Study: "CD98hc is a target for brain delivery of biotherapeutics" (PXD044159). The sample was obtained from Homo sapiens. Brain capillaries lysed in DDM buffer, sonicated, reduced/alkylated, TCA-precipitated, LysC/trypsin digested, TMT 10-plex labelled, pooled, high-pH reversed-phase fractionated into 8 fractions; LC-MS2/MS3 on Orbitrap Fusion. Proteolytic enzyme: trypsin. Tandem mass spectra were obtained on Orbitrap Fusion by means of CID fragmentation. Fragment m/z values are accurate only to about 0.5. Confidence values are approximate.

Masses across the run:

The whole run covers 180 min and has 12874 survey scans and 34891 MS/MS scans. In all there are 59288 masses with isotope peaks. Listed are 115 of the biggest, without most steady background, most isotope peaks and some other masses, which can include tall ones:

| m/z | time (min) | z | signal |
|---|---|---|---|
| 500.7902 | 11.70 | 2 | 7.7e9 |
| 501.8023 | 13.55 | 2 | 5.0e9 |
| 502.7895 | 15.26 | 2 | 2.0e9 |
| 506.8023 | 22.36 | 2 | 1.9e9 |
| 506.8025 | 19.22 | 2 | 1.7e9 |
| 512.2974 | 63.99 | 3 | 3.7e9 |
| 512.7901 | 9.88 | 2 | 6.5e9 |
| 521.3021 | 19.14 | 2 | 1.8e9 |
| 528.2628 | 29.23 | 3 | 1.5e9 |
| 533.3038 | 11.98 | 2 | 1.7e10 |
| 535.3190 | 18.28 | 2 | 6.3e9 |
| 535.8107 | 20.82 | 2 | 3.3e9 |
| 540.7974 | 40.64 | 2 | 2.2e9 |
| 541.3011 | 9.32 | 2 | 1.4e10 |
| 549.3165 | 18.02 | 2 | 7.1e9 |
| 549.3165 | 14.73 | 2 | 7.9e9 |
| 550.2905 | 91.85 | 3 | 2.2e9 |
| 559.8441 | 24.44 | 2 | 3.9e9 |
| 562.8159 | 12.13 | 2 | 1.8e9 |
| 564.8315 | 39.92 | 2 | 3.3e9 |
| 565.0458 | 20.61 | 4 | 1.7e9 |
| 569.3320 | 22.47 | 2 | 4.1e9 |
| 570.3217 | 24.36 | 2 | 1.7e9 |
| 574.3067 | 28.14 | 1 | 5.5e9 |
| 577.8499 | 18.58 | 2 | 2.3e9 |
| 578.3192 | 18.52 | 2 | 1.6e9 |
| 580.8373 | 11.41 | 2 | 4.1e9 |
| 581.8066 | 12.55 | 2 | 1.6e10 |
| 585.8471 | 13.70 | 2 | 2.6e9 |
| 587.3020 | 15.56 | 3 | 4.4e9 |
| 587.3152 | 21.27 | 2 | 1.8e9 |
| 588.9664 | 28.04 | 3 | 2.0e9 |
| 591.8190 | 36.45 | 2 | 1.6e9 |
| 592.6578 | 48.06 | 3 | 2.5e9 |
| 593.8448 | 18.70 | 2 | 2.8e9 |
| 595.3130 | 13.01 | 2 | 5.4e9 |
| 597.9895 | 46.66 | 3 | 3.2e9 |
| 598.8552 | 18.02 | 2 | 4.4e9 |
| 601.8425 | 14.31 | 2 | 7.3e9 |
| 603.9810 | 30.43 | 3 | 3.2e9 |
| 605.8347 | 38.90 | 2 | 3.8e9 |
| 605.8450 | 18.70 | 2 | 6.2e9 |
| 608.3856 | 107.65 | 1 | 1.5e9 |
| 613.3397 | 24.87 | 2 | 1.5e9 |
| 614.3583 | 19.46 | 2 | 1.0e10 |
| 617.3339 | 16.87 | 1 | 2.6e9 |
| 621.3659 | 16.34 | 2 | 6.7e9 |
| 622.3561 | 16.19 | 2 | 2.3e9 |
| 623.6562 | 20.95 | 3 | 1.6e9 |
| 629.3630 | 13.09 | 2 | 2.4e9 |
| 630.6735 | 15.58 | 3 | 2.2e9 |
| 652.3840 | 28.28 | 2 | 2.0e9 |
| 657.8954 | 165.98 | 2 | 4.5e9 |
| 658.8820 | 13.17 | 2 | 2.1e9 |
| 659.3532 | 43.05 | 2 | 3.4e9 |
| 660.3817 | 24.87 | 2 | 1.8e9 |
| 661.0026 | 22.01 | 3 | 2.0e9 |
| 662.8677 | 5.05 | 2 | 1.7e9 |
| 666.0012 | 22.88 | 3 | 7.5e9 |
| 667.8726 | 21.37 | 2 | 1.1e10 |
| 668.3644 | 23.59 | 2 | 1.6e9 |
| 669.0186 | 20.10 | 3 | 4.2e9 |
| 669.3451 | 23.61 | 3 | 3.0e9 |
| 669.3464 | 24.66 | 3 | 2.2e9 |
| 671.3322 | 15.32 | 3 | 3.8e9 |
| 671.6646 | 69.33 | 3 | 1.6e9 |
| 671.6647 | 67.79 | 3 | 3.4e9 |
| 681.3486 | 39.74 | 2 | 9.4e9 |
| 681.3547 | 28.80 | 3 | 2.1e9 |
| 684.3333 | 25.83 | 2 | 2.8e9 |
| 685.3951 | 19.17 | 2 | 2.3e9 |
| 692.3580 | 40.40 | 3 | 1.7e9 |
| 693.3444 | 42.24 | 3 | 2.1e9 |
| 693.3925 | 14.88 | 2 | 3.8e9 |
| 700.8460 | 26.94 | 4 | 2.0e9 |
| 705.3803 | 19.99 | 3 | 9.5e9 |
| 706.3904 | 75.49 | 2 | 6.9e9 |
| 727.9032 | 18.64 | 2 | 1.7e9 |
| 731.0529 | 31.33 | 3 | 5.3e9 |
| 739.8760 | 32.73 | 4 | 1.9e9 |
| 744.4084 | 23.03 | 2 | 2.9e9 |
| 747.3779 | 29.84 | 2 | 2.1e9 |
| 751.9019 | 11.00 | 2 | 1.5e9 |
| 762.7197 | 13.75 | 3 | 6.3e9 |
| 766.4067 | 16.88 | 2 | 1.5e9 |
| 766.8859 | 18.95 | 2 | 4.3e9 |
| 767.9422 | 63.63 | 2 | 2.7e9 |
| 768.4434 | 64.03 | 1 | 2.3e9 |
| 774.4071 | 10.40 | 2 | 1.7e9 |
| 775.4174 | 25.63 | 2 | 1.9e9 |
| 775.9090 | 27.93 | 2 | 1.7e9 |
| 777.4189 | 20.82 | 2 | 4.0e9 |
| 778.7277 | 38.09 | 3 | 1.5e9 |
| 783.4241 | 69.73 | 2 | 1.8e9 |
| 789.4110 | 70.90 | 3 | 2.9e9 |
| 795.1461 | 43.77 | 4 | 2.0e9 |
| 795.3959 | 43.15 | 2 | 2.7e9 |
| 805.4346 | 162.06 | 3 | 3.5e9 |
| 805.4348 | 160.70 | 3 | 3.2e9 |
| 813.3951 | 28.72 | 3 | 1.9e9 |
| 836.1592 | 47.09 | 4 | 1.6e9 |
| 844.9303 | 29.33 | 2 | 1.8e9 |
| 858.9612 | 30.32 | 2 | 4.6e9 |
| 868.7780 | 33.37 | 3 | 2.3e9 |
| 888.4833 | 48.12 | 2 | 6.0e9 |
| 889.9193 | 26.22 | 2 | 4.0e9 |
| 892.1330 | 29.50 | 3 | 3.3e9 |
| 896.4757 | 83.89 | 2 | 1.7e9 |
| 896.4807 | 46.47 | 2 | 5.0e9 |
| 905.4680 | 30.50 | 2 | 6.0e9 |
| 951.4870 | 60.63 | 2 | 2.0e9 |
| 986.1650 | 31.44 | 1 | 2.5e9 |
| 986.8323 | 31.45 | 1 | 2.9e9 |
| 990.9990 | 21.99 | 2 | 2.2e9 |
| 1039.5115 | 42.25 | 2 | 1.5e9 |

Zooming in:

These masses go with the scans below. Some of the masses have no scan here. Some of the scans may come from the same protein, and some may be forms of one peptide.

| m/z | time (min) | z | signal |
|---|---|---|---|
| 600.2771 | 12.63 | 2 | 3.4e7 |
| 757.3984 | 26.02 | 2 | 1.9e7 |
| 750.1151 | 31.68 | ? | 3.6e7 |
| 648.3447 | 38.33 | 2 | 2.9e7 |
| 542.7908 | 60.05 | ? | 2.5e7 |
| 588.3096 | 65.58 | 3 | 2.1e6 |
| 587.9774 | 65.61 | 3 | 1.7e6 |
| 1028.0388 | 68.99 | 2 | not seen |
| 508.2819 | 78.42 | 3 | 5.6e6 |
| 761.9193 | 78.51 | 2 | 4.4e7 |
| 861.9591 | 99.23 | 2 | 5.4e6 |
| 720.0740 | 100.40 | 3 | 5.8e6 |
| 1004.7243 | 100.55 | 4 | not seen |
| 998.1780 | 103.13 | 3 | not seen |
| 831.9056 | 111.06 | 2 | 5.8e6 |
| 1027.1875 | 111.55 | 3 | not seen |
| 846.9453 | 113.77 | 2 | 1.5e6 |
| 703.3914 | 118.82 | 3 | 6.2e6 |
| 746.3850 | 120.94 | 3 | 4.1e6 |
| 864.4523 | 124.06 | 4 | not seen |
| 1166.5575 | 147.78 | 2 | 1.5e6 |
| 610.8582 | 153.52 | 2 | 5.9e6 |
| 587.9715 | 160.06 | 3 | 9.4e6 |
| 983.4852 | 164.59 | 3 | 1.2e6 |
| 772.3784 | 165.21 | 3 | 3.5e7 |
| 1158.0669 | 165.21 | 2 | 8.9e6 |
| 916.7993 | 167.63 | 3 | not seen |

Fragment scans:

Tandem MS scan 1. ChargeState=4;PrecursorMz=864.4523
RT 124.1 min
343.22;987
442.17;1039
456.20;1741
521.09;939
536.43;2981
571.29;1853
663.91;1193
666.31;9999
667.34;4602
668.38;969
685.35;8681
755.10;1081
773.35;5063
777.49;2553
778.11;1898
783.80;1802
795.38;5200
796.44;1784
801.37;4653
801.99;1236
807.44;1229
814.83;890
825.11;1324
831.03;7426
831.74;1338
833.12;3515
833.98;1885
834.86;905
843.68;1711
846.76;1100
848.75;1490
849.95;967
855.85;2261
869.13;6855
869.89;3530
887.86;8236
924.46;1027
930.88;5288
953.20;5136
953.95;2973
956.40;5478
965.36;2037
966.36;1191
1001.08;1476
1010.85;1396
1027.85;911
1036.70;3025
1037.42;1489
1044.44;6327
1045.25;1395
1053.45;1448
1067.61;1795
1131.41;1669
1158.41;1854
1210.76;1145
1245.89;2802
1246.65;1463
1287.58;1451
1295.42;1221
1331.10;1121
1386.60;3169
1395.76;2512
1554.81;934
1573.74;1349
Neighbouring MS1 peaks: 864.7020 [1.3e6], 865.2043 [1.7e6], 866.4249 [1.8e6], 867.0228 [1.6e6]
Peak identities: 343.22 = b1; 456.20 = y4; 536.43 = b8^2; 663.91 = b11^2; 666.31 = y6; 667.34 = y6 isotope; 795.38 = y7; 796.44 = y7 isotope; 869.13 = b15^2; 953.20 = b17^2; 965.36 = y9; 966.36 = y9 isotope; 1036.70 = y10; 1053.45 = b8-H2O; 1131.41 = b20^2; 1245.89 = b23^2; 1295.42 = b24^2; 1331.10 = b25^2
Best match: (tmt)-LGGAEEERPGTPELAPAPMQSAAVAEPLPSPR
Confidence: probable, 90%
Next best: -

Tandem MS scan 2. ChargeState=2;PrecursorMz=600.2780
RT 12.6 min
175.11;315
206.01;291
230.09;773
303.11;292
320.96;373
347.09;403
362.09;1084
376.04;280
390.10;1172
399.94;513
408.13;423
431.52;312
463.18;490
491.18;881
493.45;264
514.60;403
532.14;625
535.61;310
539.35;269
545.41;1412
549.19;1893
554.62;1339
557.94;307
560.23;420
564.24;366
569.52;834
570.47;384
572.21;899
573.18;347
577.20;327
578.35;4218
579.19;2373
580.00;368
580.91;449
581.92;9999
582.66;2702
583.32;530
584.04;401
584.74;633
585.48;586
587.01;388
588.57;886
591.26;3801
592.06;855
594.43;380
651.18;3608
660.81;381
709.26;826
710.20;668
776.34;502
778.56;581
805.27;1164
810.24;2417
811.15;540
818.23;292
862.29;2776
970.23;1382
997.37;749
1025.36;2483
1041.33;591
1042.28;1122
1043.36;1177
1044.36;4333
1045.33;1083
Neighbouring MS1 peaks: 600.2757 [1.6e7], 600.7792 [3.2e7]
Peak identities: 175.11 = y1; 362.09 = a1; 390.10 = b1; 463.18 = a2; 491.18 = b2; 532.14 = y5-NH3; 549.19 = y5; 591.26 = precursor-H2O^2; 651.18 = b3; 709.26 = y6; 805.27 = b5; 810.24 = y7; 811.15 = y7 isotope; 862.29 = b6; 997.37 = a7; 1025.36 = b7
Best match: (tmt)-C(cam)TC(cam)PGGYR
Confidence: probable, 90%
Next best: -

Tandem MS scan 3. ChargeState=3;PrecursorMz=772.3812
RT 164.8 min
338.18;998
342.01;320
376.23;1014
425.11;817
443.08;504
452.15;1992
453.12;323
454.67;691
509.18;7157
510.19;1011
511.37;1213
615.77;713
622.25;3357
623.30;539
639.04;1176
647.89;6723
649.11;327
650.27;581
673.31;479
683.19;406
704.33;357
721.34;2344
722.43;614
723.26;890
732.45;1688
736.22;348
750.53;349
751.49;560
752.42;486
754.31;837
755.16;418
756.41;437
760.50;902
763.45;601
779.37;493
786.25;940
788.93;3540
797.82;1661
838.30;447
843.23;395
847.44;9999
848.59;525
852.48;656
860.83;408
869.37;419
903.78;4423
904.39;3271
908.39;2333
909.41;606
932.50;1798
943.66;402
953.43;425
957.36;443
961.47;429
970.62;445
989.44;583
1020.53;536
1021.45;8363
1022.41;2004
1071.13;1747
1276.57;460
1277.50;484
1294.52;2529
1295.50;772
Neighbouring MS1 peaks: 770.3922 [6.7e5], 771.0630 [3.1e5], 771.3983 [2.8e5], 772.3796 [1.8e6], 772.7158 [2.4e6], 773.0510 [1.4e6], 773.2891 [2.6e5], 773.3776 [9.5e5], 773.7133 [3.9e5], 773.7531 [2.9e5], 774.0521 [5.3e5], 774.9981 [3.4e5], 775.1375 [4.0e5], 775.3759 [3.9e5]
Peak identities: 338.18 = y2; 452.15 = y3; 453.12 = y3 isotope; 509.18 = y4; 510.19 = y4 isotope; 511.37 = b6^2; 622.25 = y5; 623.30 = y5 isotope; 647.89 = y11^2; 650.27 = b3; 721.34 = y6; 722.43 = y6 isotope; 723.26 = b10-H2O^2; 732.45 = b10^2; 779.37 = b4; 788.93 = b11-H2O^2; 797.82 = b11^2; 838.30 = b12-H2O^2; 847.44 = b12^2; 852.48 = y7; 903.78 = b13^2; 908.39 = b5; 909.41 = b5 isotope; 932.50 = b14^2; 953.43 = y8; 989.44 = b15^2; 1021.45 = b6; 1022.41 = b6 isotope; 1071.13 = b16^2; 1276.57 = y11-H2O; 1277.50 = y11-NH3; 1294.52 = y11; 1295.50 = y11 isotope
Best match: (tmt)-C(cam)FIEEIPDETMVIGNYR
Confidence: secure, 99%
Next best: -

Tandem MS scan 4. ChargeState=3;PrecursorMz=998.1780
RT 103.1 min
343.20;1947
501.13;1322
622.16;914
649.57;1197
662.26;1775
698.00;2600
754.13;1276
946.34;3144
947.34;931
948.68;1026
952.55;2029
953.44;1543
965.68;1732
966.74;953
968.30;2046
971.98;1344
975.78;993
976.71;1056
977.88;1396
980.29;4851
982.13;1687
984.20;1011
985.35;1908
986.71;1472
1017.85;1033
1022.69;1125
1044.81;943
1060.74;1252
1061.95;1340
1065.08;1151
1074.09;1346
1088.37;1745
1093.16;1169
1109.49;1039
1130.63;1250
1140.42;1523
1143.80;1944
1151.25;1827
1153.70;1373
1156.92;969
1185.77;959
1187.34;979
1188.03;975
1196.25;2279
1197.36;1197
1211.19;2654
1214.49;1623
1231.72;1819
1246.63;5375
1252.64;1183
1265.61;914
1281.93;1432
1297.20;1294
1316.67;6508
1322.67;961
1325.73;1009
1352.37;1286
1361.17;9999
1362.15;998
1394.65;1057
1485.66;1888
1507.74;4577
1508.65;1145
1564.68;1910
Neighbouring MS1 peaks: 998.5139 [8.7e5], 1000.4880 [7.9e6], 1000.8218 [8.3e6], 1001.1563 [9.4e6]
Peak identities: 343.20 = y3 or b1; 501.13 = y5; 1211.19 = b23^2; 1246.63 = b24^2; 1252.64 = b11; 1316.67 = b26-H2O^2 or y28-H2O^2; 1325.73 = y28^2 or b26^2; 1352.37 = b27-H2O^2; 1361.17 = b27^2; 1394.65 = b13; 1485.66 = y15; 1507.74 = b14; 1508.65 = b14 isotope; 1564.68 = b15
Best match: (tmt)-LPSGPAEGEGQAALGPSTSEQNLASAAPR
Confidence: probable, 90%
Next best: -

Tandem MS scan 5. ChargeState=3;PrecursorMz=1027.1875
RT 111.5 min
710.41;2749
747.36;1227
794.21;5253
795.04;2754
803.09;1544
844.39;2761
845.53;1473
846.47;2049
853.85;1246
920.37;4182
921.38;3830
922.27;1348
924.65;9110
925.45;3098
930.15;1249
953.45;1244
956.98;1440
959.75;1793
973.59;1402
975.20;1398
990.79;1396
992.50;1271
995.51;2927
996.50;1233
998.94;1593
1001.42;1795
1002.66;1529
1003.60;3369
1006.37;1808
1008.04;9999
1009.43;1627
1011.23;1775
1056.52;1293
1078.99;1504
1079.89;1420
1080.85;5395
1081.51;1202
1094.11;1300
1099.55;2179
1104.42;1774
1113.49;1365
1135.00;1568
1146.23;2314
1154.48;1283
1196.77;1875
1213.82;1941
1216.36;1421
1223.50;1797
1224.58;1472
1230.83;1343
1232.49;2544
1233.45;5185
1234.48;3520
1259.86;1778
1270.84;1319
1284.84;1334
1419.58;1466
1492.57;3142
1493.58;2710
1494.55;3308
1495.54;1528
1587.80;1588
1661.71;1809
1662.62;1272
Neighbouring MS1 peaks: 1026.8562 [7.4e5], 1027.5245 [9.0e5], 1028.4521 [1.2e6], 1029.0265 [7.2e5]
Peak identities: 710.41 = y10^2; 747.36 = y4; 794.21 = y12^2; 844.39 = y5; 845.53 = y5 isotope; 920.37 = b8; 924.65 = y14^2; 973.59 = y6; 1001.42 = b18-H2O^2; 1080.85 = y17^2; 1104.42 = b10; 1146.23 = y18^2; 1223.50 = y8; 1224.58 = y8 isotope; 1232.49 = b11; 1419.58 = y10; 1492.57 = b13; 1493.58 = b13 isotope; 1587.80 = y12
Best match: (tmt)-SAGASGEMPSQPYPAPVYSQ(deam)PEELK(tmt)
Confidence: favoured, 70%
Next best: -

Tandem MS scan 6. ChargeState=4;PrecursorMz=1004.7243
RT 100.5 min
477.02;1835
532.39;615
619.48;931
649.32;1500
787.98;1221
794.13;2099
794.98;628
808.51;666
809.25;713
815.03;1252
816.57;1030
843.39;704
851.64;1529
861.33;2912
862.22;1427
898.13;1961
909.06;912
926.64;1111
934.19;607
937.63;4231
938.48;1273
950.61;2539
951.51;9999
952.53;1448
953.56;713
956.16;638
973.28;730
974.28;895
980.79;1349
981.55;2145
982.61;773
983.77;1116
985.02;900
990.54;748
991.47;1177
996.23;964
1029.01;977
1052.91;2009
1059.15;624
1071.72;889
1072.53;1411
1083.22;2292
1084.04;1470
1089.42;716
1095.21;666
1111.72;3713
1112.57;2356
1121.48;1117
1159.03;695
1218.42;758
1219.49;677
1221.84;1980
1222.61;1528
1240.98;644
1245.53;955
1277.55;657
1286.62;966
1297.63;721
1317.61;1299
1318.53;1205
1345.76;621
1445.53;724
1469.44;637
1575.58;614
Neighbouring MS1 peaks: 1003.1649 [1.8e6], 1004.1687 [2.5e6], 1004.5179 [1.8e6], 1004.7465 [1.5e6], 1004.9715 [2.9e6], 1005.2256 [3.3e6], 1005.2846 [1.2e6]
Peak identities: 477.02 = y7^2; 532.39 = y3; 619.48 = y4; 787.98 = b13^2; 794.13 = y13^2; 815.03 = y22^3; 816.57 = b14^2; 843.39 = b7-H2O; 851.64 = y14^2; 861.33 = b7; 862.22 = b7 isotope; 909.06 = y15^2; 937.63 = y16^2; 980.79 = y17^2; 1083.22 = y19^2; 1089.42 = b9; 1095.21 = y29^3; 1111.72 = y20^2; 1218.42 = b10; 1219.49 = b10 isotope; 1221.84 = y22^2; 1317.61 = b11; 1318.53 = b11 isotope; 1345.76 = b24^2; 1445.53 = b12
Best match: (tmt)-QGSGSSQPMEVQEGYGFGSGDDPYSSAEPHVSGVK(tmt)
Confidence: secure, 99%
Next best: -

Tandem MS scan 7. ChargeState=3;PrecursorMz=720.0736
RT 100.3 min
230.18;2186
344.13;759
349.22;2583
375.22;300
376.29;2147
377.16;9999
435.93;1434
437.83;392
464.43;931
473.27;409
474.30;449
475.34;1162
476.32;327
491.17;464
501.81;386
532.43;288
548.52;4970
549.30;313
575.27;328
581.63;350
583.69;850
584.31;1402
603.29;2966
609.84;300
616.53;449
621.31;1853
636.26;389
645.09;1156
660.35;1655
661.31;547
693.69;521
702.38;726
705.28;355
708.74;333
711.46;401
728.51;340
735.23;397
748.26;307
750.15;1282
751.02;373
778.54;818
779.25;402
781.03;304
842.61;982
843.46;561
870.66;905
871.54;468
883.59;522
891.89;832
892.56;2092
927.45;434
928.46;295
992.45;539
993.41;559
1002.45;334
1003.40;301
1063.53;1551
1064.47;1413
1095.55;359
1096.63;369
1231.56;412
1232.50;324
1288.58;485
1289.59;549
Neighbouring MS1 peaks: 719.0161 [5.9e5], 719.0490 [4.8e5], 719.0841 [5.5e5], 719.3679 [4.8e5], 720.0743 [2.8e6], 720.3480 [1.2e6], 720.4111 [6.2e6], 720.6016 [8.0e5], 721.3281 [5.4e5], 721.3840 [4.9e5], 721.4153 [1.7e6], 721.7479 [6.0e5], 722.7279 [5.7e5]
Peak identities: 376.29 = y1; 435.93 = y6^2; 464.43 = y7^2; 475.34 = y2; 476.32 = y2 isotope; 532.43 = b10^2; 548.52 = y9^2; 584.31 = y10^2; 603.29 = y3; 616.53 = b12^2; 645.09 = b13^2; 660.35 = y4; 661.31 = y4 isotope; 750.15 = b15^2; 778.54 = b16^2; 842.61 = b17^2; 870.66 = y6; 871.54 = y6 isotope; 891.89 = b18^2; 927.45 = y7; 928.46 = y7 isotope; 992.45 = b9; 1063.53 = b10; 1095.55 = y9; 1231.56 = b12; 1232.50 = b12 isotope; 1288.58 = b13
Best match: LTHVDSPLEAPAGPLGQVK(tmt)
Confidence: secure, 99%
Next best: -

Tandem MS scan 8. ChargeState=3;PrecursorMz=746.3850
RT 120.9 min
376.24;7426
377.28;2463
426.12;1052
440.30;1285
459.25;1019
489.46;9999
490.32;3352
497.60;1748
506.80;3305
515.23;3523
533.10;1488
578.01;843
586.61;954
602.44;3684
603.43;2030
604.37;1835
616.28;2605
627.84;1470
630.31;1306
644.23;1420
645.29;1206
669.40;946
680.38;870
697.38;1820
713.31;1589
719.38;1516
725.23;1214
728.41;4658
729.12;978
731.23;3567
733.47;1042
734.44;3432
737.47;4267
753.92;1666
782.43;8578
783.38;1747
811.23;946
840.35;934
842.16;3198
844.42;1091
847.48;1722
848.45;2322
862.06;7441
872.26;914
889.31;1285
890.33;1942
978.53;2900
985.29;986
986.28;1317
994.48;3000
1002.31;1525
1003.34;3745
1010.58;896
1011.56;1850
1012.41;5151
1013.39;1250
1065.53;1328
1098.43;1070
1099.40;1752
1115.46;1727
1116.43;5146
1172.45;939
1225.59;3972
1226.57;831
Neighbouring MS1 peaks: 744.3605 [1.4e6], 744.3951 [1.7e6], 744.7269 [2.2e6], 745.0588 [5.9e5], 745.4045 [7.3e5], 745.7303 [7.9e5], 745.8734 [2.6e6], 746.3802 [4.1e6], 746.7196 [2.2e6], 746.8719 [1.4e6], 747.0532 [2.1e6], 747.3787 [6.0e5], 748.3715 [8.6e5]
Peak identities: 506.80 = y10^2; 515.23 = y5; 586.61 = y11^2; 616.28 = y6; 630.31 = y12^2; 669.40 = b5; 697.38 = b12^2; 713.31 = y7-H2O; 728.41 = y14^2; 731.23 = y7; 753.92 = b13^2; 782.43 = b6; 783.38 = b6 isotope; 844.42 = y8; 862.06 = b15^2; 978.53 = b8; 994.48 = b18-H2O^2; 1003.34 = b18^2; 1012.41 = y10; 1013.39 = y10 isotope; 1065.53 = b9; 1172.45 = y11; 1225.59 = b10; 1226.57 = b10 isotope
Best match: (tmt)-VGPDALPVSC(cam)PALN(deam)TPADGR
Confidence: probable, 90%
Next best: -

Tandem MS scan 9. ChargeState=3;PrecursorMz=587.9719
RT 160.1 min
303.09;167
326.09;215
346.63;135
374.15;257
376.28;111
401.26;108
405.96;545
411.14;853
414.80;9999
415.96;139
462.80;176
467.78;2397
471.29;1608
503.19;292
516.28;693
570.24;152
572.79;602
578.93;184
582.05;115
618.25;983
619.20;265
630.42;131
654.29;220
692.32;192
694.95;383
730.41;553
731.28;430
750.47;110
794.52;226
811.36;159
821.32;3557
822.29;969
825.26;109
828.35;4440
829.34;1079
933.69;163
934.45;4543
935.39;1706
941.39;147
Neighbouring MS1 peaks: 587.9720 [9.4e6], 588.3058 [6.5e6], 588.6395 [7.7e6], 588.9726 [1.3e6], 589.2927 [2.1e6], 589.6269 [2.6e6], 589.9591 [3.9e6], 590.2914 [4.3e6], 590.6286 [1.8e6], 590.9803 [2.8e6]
Peak identities: 374.15 = y3; 411.14 = b4^2; 414.80 = y7^2; 467.78 = b5^2; 471.29 = y8^2; 503.19 = y4; 516.28 = b6^2; 572.79 = b7^2; 618.25 = y5; 619.20 = y5 isotope; 694.95 = b9^2; 730.41 = b10^2; 794.52 = b11^2; 821.32 = b4; 822.29 = b4 isotope; 828.35 = y7; 829.34 = y7 isotope; 934.45 = b5; 935.39 = b5 isotope
Best match: (tmt)-FEWELPLDEAQR
Confidence: secure, 99%
Next best: -

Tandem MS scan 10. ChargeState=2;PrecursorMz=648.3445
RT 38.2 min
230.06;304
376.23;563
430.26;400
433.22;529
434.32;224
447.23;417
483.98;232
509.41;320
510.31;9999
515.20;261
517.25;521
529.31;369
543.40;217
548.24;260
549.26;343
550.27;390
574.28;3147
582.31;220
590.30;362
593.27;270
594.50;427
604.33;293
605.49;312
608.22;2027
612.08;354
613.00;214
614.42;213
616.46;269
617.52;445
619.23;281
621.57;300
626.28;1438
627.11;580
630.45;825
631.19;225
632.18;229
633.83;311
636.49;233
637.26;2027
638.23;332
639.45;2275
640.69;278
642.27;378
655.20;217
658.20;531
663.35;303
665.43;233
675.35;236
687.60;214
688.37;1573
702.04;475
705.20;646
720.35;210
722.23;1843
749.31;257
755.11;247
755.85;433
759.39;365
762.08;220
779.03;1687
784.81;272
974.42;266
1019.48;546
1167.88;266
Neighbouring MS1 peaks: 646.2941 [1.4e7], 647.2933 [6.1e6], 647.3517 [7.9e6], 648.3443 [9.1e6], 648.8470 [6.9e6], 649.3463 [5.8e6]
Peak identities: 376.23 = y1; 510.31 = y7^2; 574.28 = y3; 608.22 = b5; 639.45 = precursor-H2O^2; 688.37 = y4; 705.20 = b6-NH3; 722.23 = b6; 759.39 = y5; 1019.48 = y7
Best match: FEPYANPTK(tmt)
Confidence: secure, 99%
Next best: -

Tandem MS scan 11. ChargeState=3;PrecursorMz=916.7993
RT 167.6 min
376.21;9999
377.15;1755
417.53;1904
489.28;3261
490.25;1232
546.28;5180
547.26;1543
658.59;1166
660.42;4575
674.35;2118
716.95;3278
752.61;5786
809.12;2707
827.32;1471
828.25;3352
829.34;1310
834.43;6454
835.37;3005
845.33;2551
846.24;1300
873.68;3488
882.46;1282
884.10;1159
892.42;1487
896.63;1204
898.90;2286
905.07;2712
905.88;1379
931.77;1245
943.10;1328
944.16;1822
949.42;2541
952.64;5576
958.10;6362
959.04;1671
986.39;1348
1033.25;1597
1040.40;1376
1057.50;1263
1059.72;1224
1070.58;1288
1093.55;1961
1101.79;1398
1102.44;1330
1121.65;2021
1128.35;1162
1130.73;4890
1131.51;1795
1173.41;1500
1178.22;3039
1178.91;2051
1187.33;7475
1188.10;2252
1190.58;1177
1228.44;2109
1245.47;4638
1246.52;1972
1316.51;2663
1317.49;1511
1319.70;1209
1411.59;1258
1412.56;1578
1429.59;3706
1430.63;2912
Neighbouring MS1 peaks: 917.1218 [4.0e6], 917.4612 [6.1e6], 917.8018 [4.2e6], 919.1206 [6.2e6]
Peak identities: 376.21 = y1; 377.15 = y1 isotope; 489.28 = y2; 490.25 = y2 isotope; 546.28 = y3; 547.26 = y3 isotope; 658.59 = b12^2; 660.42 = y9^2; 674.35 = y4; 716.95 = y10^2; 752.61 = y11^2; 809.12 = y12^2; 827.32 = b7-H2O; 828.25 = b15-H2O^2 or b7-NH3; 834.43 = y5; 835.37 = y5 isotope; 845.33 = b7; 846.24 = b7 isotope; 873.68 = y13^2; 892.42 = b16-H2O^2; 952.64 = y15^2; 958.10 = b17^2; 986.39 = b9-NH3; 1057.50 = y7-H2O; 1059.72 = y17^2; 1101.79 = b19^2; 1121.65 = b20-H2O^2; 1130.73 = b20^2; 1178.22 = b21-H2O^2; 1187.33 = b21^2; 1190.58 = y8; 1245.47 = b11; 1246.52 = b11 isotope; 1316.51 = b12; 1317.49 = b12 isotope; 1319.70 = y9; 1411.59 = b13-H2O; 1429.59 = b13; 1430.63 = b13 isotope
Best match: WNTDNTLGTEIAIEDQIC(cam)QGLK(tmt)
Confidence: secure, 99%
Next best: -

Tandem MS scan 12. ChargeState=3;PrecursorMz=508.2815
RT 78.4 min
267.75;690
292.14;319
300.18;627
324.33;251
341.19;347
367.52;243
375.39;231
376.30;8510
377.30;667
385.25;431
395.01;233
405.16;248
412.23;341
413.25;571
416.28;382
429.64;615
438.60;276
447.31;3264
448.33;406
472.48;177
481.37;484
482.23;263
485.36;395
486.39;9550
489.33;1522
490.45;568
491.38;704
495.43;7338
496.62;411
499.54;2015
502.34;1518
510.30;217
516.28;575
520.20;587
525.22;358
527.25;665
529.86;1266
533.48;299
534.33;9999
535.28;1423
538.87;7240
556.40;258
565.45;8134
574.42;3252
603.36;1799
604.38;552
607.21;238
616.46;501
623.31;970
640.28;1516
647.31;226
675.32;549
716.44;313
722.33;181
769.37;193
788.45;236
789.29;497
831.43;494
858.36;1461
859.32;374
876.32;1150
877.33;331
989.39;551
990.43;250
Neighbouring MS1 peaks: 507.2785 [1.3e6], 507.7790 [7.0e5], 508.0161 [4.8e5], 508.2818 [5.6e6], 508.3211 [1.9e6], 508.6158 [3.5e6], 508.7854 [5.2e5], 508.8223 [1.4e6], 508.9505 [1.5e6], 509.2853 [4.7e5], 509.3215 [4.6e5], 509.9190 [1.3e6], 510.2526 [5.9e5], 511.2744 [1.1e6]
Peak identities: 292.14 = b2; 376.30 = y1; 405.16 = b3; 447.31 = y2; 448.33 = y2 isotope; 486.39 = b9-H2O^2; 495.43 = b9^2; 516.28 = y3-H2O; 520.20 = b4; 529.86 = b10-H2O^2; 534.33 = y3; 535.28 = y3 isotope; 538.87 = b10^2; 565.45 = b11-H2O^2; 574.42 = b11^2; 616.46 = y10^2; 716.44 = y5-H2O; 789.29 = b7; 858.36 = b8-H2O; 876.32 = b8; 877.33 = b8 isotope; 989.39 = b9; 990.43 = b9 isotope
Best match: YQLDPTASISAK(tmt)
Confidence: secure, 99%
Next best: -

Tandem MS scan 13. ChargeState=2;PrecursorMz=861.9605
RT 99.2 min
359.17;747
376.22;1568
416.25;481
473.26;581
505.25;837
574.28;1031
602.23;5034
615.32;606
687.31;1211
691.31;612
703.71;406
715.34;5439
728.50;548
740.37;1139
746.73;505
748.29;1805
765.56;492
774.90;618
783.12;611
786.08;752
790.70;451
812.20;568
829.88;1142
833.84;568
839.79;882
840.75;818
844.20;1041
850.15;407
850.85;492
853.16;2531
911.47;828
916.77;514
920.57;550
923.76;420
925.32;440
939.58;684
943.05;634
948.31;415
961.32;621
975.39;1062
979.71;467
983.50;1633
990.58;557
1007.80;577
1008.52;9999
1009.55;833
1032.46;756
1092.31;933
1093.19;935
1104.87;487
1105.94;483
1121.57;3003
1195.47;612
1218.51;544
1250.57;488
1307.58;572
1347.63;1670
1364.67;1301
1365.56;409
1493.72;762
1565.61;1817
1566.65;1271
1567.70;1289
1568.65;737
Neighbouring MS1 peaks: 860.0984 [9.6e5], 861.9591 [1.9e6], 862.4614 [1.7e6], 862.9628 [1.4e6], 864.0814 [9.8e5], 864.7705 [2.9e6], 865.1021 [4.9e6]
Peak identities: 376.22 = y1; 473.26 = b2; 505.25 = y2; 574.28 = a3; 602.23 = b3; 687.31 = a4; 691.31 = y3; 715.34 = b4; 748.29 = y4; 853.16 = precursor-H2O^2; 911.47 = y5; 975.39 = b6; 990.58 = y6-H2O; 1008.52 = y6; 1009.55 = y6 isotope; 1032.46 = b7; 1121.57 = y7; 1218.51 = b8; 1250.57 = y8; 1347.63 = b9; 1364.67 = y9; 1365.56 = y9 isotope
Best match: (tmt)-ENELPYGWEK(tmt)
Confidence: secure, 99%
Next best: -

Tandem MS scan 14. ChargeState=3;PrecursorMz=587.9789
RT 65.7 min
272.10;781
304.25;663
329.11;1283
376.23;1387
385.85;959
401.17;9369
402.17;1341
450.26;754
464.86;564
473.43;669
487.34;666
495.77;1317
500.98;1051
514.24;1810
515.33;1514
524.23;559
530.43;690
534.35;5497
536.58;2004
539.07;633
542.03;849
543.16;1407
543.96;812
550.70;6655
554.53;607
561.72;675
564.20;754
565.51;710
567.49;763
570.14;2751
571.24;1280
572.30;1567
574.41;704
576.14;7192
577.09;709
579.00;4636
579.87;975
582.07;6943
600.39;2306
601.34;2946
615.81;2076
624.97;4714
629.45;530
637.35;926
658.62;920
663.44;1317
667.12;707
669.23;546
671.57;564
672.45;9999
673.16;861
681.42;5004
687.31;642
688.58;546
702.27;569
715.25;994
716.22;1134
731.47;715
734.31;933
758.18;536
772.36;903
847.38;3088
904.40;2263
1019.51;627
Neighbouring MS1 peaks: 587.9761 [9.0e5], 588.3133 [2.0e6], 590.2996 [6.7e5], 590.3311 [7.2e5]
Peak identities: 304.25 = y2; 401.17 = y3; 402.17 = y3 isotope; 487.34 = b3; 495.77 = b8^2; 514.24 = y4; 524.23 = b9^2; 572.30 = b10-H2O^2 or a4; 600.39 = b4; 601.34 = y5; 615.81 = b11-H2O^2; 624.97 = b11^2; 672.45 = b12-H2O^2; 681.42 = b12^2; 687.31 = b5; 715.25 = y6; 772.36 = y7
Best match: (tmt)-GSLISTDSGNSLPER
Confidence: secure, 99%
Next best: -

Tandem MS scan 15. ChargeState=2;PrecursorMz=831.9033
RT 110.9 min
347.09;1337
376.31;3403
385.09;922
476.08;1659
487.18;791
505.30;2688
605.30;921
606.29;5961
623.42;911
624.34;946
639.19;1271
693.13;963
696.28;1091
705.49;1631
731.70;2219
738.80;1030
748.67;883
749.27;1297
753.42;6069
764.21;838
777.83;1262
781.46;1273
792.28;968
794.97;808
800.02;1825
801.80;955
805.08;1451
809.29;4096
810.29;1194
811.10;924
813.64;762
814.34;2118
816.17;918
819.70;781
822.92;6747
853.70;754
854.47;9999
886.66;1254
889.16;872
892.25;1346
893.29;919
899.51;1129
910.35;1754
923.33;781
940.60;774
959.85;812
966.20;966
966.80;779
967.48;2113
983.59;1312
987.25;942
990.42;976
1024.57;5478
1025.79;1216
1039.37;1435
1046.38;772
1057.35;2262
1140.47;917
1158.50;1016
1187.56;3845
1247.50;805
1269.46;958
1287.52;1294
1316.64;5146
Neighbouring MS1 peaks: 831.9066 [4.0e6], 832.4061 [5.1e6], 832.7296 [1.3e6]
Peak identities: 347.09 = b2; 376.31 = y1; 476.08 = b3; 487.18 = y2-H2O; 505.30 = y2; 606.29 = y3; 639.19 = b4; 696.28 = b5; 738.80 = y10^2; 753.42 = y4; 809.29 = b6; 810.29 = b6 isotope; 822.92 = precursor-H2O^2; 854.47 = y5; 892.25 = b7-H2O; 893.29 = b7-H2O isotope; 910.35 = b7; 967.48 = y6; 1024.57 = y7; 1039.37 = b8-H2O; 1057.35 = b8; 1140.47 = b9-H2O; 1158.50 = b9; 1187.56 = y8; 1269.46 = b10-H2O; 1287.52 = b10; 1316.64 = y9
Best match: WC(cam)EYGLTFTEK(tmt)
Confidence: secure, 99%
Next best: -

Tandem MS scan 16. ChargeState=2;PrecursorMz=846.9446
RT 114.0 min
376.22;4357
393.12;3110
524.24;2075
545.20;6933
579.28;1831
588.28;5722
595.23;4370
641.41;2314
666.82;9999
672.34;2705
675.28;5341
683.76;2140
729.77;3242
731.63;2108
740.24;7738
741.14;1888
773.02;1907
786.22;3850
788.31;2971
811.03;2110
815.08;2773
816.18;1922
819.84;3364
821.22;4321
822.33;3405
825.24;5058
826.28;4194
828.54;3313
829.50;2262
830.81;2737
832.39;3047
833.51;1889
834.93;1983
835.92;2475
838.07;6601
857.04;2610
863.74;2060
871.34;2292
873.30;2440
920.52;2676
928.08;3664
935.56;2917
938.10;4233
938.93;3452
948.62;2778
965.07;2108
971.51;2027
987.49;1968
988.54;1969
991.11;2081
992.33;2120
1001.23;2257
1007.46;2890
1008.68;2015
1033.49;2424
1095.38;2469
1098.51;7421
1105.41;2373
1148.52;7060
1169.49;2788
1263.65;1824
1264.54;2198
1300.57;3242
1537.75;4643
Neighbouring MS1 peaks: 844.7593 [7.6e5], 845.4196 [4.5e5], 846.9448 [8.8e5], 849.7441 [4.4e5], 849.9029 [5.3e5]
Peak identities: 393.12 = b1; 524.24 = b2; 545.20 = y4; 595.23 = b3; 821.22 = b5; 838.07 = precursor-H2O^2; 920.52 = b6; 1033.49 = b7; 1098.51 = y9; 1148.52 = b8; 1169.49 = y10; 1300.57 = y11
Best match: (tmt)-YMAPEVLDEQIR
Confidence: secure, 99%
Next best: -

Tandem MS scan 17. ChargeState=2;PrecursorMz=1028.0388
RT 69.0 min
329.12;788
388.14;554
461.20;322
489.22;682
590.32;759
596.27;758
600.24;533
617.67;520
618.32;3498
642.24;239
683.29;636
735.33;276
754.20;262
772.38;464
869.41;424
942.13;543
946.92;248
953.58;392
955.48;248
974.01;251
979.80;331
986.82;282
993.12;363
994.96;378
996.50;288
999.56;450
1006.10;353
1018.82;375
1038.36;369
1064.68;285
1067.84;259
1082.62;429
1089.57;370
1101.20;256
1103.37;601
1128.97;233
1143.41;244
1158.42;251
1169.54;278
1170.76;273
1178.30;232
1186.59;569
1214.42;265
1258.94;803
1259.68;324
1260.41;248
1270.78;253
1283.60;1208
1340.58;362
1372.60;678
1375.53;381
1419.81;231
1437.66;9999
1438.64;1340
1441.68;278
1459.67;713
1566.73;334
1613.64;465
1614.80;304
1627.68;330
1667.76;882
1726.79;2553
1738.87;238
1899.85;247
Peak identities: 329.12 = y3; 388.14 = b2; 461.20 = a3; 489.22 = b3; 590.32 = a4; 596.27 = y6; 600.24 = b4-H2O; 618.32 = b4; 642.24 = y13^2; 683.29 = y7; 772.38 = b6; 1089.57 = y11; 1283.60 = y13; 1340.58 = y14; 1372.60 = b12; 1419.81 = y15-H2O; 1437.66 = y15; 1438.64 = y15 isotope; 1441.68 = b13-H2O; 1459.67 = b13; 1566.73 = y16; 1627.68 = b15; 1667.76 = y17; 1726.79 = b16; 1738.87 = y18
Best match: (tmt)-SATEPGPPGYSVSPAVPGR
Confidence: secure, 99%
Next best: -

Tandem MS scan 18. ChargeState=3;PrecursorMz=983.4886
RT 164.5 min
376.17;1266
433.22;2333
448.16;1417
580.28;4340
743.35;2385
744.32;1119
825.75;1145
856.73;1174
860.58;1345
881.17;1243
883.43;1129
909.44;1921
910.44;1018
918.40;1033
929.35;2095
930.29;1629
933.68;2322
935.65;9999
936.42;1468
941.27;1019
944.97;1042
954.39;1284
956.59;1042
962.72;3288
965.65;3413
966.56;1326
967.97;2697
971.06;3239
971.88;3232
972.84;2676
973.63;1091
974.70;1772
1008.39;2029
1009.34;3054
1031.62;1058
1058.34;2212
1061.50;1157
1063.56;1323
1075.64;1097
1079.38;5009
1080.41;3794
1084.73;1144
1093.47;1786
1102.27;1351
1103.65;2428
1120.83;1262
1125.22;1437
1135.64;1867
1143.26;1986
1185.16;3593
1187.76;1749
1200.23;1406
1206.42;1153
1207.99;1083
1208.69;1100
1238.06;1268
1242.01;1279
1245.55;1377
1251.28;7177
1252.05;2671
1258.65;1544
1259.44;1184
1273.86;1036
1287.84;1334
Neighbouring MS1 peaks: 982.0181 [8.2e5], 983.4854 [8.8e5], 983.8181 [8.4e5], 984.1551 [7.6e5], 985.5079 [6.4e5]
Peak identities: 376.17 = y1; 433.22 = y2; 448.16 = b4; 580.28 = y3; 743.35 = y4; 744.32 = y4 isotope; 909.44 = b8; 910.44 = b8 isotope; 929.35 = y5; 935.65 = y14^2; 971.06 = y15^2; 1008.39 = b9; 1058.34 = y6; 1079.38 = b10; 1080.41 = b10 isotope; 1102.27 = y17^2; 1103.65 = b20^2; 1185.16 = b21^2; 1251.28 = y20^2; 1258.65 = y8 or b22^2
Best match: NGYIPSNYVAPADSIQAEEWYFGK(tmt)
Confidence: probable, 90%
Next best: -

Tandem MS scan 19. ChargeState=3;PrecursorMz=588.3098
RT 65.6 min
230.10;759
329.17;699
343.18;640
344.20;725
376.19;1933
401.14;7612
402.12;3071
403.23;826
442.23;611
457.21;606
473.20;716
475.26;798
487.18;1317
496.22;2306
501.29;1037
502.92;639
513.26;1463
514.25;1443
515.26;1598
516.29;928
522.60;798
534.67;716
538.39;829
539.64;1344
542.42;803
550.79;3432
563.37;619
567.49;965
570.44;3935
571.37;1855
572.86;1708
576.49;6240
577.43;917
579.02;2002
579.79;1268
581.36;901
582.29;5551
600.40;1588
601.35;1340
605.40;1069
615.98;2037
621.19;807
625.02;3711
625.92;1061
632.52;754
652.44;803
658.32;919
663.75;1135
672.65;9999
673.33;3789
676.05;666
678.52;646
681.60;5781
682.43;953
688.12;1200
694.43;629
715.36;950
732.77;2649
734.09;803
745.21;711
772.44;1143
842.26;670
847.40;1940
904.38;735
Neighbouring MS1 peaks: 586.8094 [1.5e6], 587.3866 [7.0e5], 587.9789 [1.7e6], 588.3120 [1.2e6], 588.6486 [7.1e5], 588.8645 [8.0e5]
Peak identities: 401.14 = y3; 496.22 = y4-H2O or b8^2; 514.25 = y4; 515.26 = b9-H2O^2; 538.39 = y10^2; 581.36 = b10^2; 600.40 = b4; 615.98 = b11-H2O^2; 625.02 = b11^2; 681.60 = b12^2; 715.36 = y6; 772.44 = y7
Best match: (tmt)-GSLISTDSGNSLPER with an M+1 precursor
Confidence: uncertain, 40%
Next best: -

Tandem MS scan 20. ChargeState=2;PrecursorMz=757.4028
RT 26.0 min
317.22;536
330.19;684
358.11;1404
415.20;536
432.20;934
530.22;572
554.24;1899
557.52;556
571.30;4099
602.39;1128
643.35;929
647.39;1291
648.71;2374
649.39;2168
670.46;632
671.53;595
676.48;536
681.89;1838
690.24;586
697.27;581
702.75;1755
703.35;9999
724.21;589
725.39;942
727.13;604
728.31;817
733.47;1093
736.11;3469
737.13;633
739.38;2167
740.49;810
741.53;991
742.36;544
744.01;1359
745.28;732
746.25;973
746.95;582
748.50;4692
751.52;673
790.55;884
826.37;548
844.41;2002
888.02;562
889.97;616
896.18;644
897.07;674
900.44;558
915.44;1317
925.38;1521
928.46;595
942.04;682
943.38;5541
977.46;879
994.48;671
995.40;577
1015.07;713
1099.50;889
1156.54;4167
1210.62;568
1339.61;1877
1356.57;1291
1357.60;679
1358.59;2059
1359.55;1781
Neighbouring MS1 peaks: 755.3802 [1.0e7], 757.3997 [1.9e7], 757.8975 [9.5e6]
Peak identities: 330.19 = a1; 358.11 = b1; 415.20 = b2; 554.24 = y5-NH3; 571.30 = y5; 643.35 = b6; 670.46 = y6; 739.38 = y7-H2O or b8-H2O; 748.50 = precursor-H2O^2; 826.37 = b9-H2O; 844.41 = b9; 915.44 = a10; 925.38 = b10-H2O; 928.46 = y10; 943.38 = b10; 1099.50 = y13; 1156.54 = y14; 1210.62 = b13; 1339.61 = b14
Best match: (tmt)-QGGGGGGGSVPGIER
Confidence: secure, 99%
Next best: -

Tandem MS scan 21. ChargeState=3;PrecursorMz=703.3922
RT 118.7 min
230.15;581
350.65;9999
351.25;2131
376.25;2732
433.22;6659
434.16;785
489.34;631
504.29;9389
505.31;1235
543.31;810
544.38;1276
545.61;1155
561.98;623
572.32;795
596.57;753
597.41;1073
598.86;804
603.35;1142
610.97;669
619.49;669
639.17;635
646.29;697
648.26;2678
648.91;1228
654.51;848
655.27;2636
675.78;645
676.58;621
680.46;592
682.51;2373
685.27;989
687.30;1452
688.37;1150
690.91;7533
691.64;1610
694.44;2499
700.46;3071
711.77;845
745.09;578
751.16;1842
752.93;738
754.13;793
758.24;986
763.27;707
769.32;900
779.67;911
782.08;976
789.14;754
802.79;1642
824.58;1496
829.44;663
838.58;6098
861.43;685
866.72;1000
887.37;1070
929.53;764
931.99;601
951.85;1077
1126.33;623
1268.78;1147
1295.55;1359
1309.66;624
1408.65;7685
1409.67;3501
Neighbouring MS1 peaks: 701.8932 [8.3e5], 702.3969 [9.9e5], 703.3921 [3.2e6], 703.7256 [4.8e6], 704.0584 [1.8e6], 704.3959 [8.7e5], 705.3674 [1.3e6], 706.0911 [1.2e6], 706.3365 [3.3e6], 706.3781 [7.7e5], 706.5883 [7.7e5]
Peak identities: 350.65 = y5^2; 376.25 = y1; 433.22 = y2; 434.16 = y2 isotope; 504.29 = y3; 505.31 = y3 isotope; 543.31 = y9^2; 603.35 = y4; 610.97 = b11-H2O^2; 639.17 = b12-H2O^2; 648.26 = b12^2; 700.46 = y5; 802.79 = b15^2; 829.44 = b16-H2O^2; 838.58 = b16^2; 861.43 = b8; 866.72 = b17^2; 929.53 = y16^2; 1295.55 = b12; 1408.65 = b13; 1409.67 = b13 isotope
Best match: LHPGDELVYVDGIPVAGK(tmt)
Confidence: secure, 99%
Next best: -

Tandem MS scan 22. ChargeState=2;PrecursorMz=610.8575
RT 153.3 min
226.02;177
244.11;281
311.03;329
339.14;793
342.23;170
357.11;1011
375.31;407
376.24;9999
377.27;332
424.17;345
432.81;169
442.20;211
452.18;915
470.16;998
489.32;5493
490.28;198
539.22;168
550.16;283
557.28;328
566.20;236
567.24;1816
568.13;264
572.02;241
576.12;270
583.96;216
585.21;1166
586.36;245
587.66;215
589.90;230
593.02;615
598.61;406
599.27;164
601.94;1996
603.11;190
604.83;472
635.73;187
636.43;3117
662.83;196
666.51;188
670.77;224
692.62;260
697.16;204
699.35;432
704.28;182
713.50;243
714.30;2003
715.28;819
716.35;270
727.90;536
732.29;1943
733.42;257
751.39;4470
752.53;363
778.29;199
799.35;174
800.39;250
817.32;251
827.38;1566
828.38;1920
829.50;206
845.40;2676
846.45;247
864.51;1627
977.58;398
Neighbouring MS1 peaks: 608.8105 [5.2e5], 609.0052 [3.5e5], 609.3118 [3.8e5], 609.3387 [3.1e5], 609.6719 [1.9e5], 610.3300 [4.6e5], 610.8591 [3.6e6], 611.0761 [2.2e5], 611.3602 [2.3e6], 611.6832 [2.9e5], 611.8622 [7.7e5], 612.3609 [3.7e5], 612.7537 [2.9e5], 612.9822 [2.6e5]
Peak identities: 226.02 = b2-H2O; 244.11 = b2; 339.14 = b3-H2O; 357.11 = b3; 376.24 = y1; 377.27 = y1 isotope; 442.20 = a4; 452.18 = b4-H2O; 470.16 = b4; 489.32 = y2; 490.28 = y2 isotope; 557.28 = a5; 567.24 = b5-H2O; 585.21 = b5; 586.36 = b5 isotope; 601.94 = precursor-H2O^2; 636.43 = y3; 714.30 = b6-H2O; 732.29 = b6; 751.39 = y4; 752.53 = y4 isotope; 827.38 = b7-H2O; 828.38 = b7-NH3; 829.50 = b7-NH3 isotope; 845.40 = b7; 864.51 = y5; 977.58 = y6
Best match: ENLLDFIK(tmt)
Confidence: secure, 99%
Next best: -

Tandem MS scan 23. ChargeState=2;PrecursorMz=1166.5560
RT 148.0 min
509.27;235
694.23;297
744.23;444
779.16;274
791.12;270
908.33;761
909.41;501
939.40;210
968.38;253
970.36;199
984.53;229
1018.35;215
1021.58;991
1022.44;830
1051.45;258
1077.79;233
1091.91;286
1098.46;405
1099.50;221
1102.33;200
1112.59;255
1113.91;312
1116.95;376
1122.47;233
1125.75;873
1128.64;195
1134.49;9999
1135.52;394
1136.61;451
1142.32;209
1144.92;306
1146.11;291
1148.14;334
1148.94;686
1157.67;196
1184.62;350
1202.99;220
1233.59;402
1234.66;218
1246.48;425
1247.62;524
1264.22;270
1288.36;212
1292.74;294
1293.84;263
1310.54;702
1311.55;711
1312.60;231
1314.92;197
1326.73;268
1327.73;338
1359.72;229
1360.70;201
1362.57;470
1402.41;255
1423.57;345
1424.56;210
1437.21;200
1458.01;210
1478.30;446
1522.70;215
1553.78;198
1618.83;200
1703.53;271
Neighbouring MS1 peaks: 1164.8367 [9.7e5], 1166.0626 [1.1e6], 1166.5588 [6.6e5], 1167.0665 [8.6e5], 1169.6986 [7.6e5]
Peak identities: 509.27 = a2; 908.33 = b5; 909.41 = b5 isotope; 1021.58 = b6; 1233.59 = b8; 1234.66 = b8 isotope; 1311.55 = y11; 1312.60 = y11 isotope; 1362.57 = b9; 1553.78 = y13
Best match: (tmt)-C(cam)FIEEIPDETM(ox)VIGN(deam)YR
Confidence: uncertain, 40%
Next best: -

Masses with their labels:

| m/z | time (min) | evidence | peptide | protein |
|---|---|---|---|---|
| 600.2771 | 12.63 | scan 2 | (tmt)-C(cam)TC(cam)PGGYR | FBLN7 |
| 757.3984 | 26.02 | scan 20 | (tmt)-QGGGGGGGSVPGIER | HNRNPM |
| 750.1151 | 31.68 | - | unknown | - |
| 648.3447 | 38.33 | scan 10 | FEPYANPTK(tmt) | HNRNPM |
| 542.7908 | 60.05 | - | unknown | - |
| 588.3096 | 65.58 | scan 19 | (tmt)-GSLISTDSGNSLPER with an M+1 precursor (only a guess) | DOCK9, if the peptide is right |
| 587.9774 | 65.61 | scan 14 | (tmt)-GSLISTDSGNSLPER | DOCK9 |
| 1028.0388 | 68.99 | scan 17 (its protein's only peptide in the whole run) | (tmt)-SATEPGPPGYSVSPAVPGR | HEPACAM (rests on one peptide) |
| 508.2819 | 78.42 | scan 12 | YQLDPTASISAK(tmt) | VDAC2 |
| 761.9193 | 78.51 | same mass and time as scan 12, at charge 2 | YQLDPTASISAK(tmt) | VDAC2 |
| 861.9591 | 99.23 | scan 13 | (tmt)-ENELPYGWEK(tmt) | MAGI2 |
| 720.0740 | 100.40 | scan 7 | LTHVDSPLEAPAGPLGQVK(tmt) | ESYT1 |
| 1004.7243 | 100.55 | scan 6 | (tmt)-QGSGSSQPMEVQEGYGFGSGDDPYSSAEPHVSGVK(tmt) | TRIM28 |
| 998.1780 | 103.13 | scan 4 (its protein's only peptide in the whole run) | (tmt)-LPSGPAEGEGQAALGPSTSEQNLASAAPR | C2CD4C (rests on one peptide) |
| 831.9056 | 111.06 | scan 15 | WC(cam)EYGLTFTEK(tmt) | VDAC2 |
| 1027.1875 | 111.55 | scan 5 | (tmt)-SAGASGEMPSQPYPAPVYSQ(deam)PEELK(tmt) (uncertain) | MAGI2, if the peptide is right |
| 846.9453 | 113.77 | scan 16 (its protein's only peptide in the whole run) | (tmt)-YMAPEVLDEQIR | ACVRL1 (rests on one peptide) |
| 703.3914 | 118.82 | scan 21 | LHPGDELVYVDGIPVAGK(tmt) | MAGI2 |
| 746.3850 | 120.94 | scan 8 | (tmt)-VGPDALPVSC(cam)PALN(deam)TPADGR | FBLN7 |
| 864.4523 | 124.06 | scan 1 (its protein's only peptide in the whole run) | (tmt)-LGGAEEERPGTPELAPAPMQSAAVAEPLPSPR | SHANK3 (rests on one peptide) |
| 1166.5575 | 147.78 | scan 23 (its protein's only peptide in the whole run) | (tmt)-C(cam)FIEEIPDETM(ox)VIGN(deam)YR (only a guess) | TMED4 (or a close relative), if the peptide is right (rests on one peptide) |
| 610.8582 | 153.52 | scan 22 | ENLLDFIK(tmt) | P4HB |
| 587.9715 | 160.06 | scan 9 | (tmt)-FEWELPLDEAQR | ESYT1 |
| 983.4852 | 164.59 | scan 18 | NGYIPSNYVAPADSIQAEEWYFGK(tmt) | YES1 |
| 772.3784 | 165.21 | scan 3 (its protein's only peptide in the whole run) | (tmt)-C(cam)FIEEIPDETMVIGNYR | TMED4 (or a close relative) (rests on one peptide) |
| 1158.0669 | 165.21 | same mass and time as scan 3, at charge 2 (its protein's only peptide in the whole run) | (tmt)-C(cam)FIEEIPDETMVIGNYR | TMED4 (or a close relative) (rests on one peptide) |
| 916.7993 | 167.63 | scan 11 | WNTDNTLGTEIAIEDQIC(cam)QGLK(tmt) | VDAC2 |

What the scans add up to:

- Scans 2 and 8: 2 peptides of Fibulin-7 (FBLN7, Q53RD9). These scans cover residues 72-91 and 253-260 of its 439 residues.
- Scans 7 and 9: 2 peptides of Extended synaptotagmin-1 (ESYT1, Q9BSJ8). These scans cover residues 958-976 and 1041-1052 of its 1104 residues.
- Scans 10 and 20: 2 peptides of Heterogeneous nuclear ribonucleoprotein M (HNRNPM, P52272). These scans cover residues 61-69 and 389-403 of its 730 residues.
- Scans 11, 12 and 15: 3 peptides of Non-selective voltage-gated ion channel VDAC2 (VDAC2, P45880). These scans cover residues 75-107 and 236-247 of its 294 residues.
- Scans 13 and 21: 2 peptides of Membrane-associated guanylate kinase, WW and PDZ domain-containing protein 2 (MAGI2, Q86UL8). These scans cover residues 347-356 and 819-836 of its 1455 residues. Scan 5 may belong here too.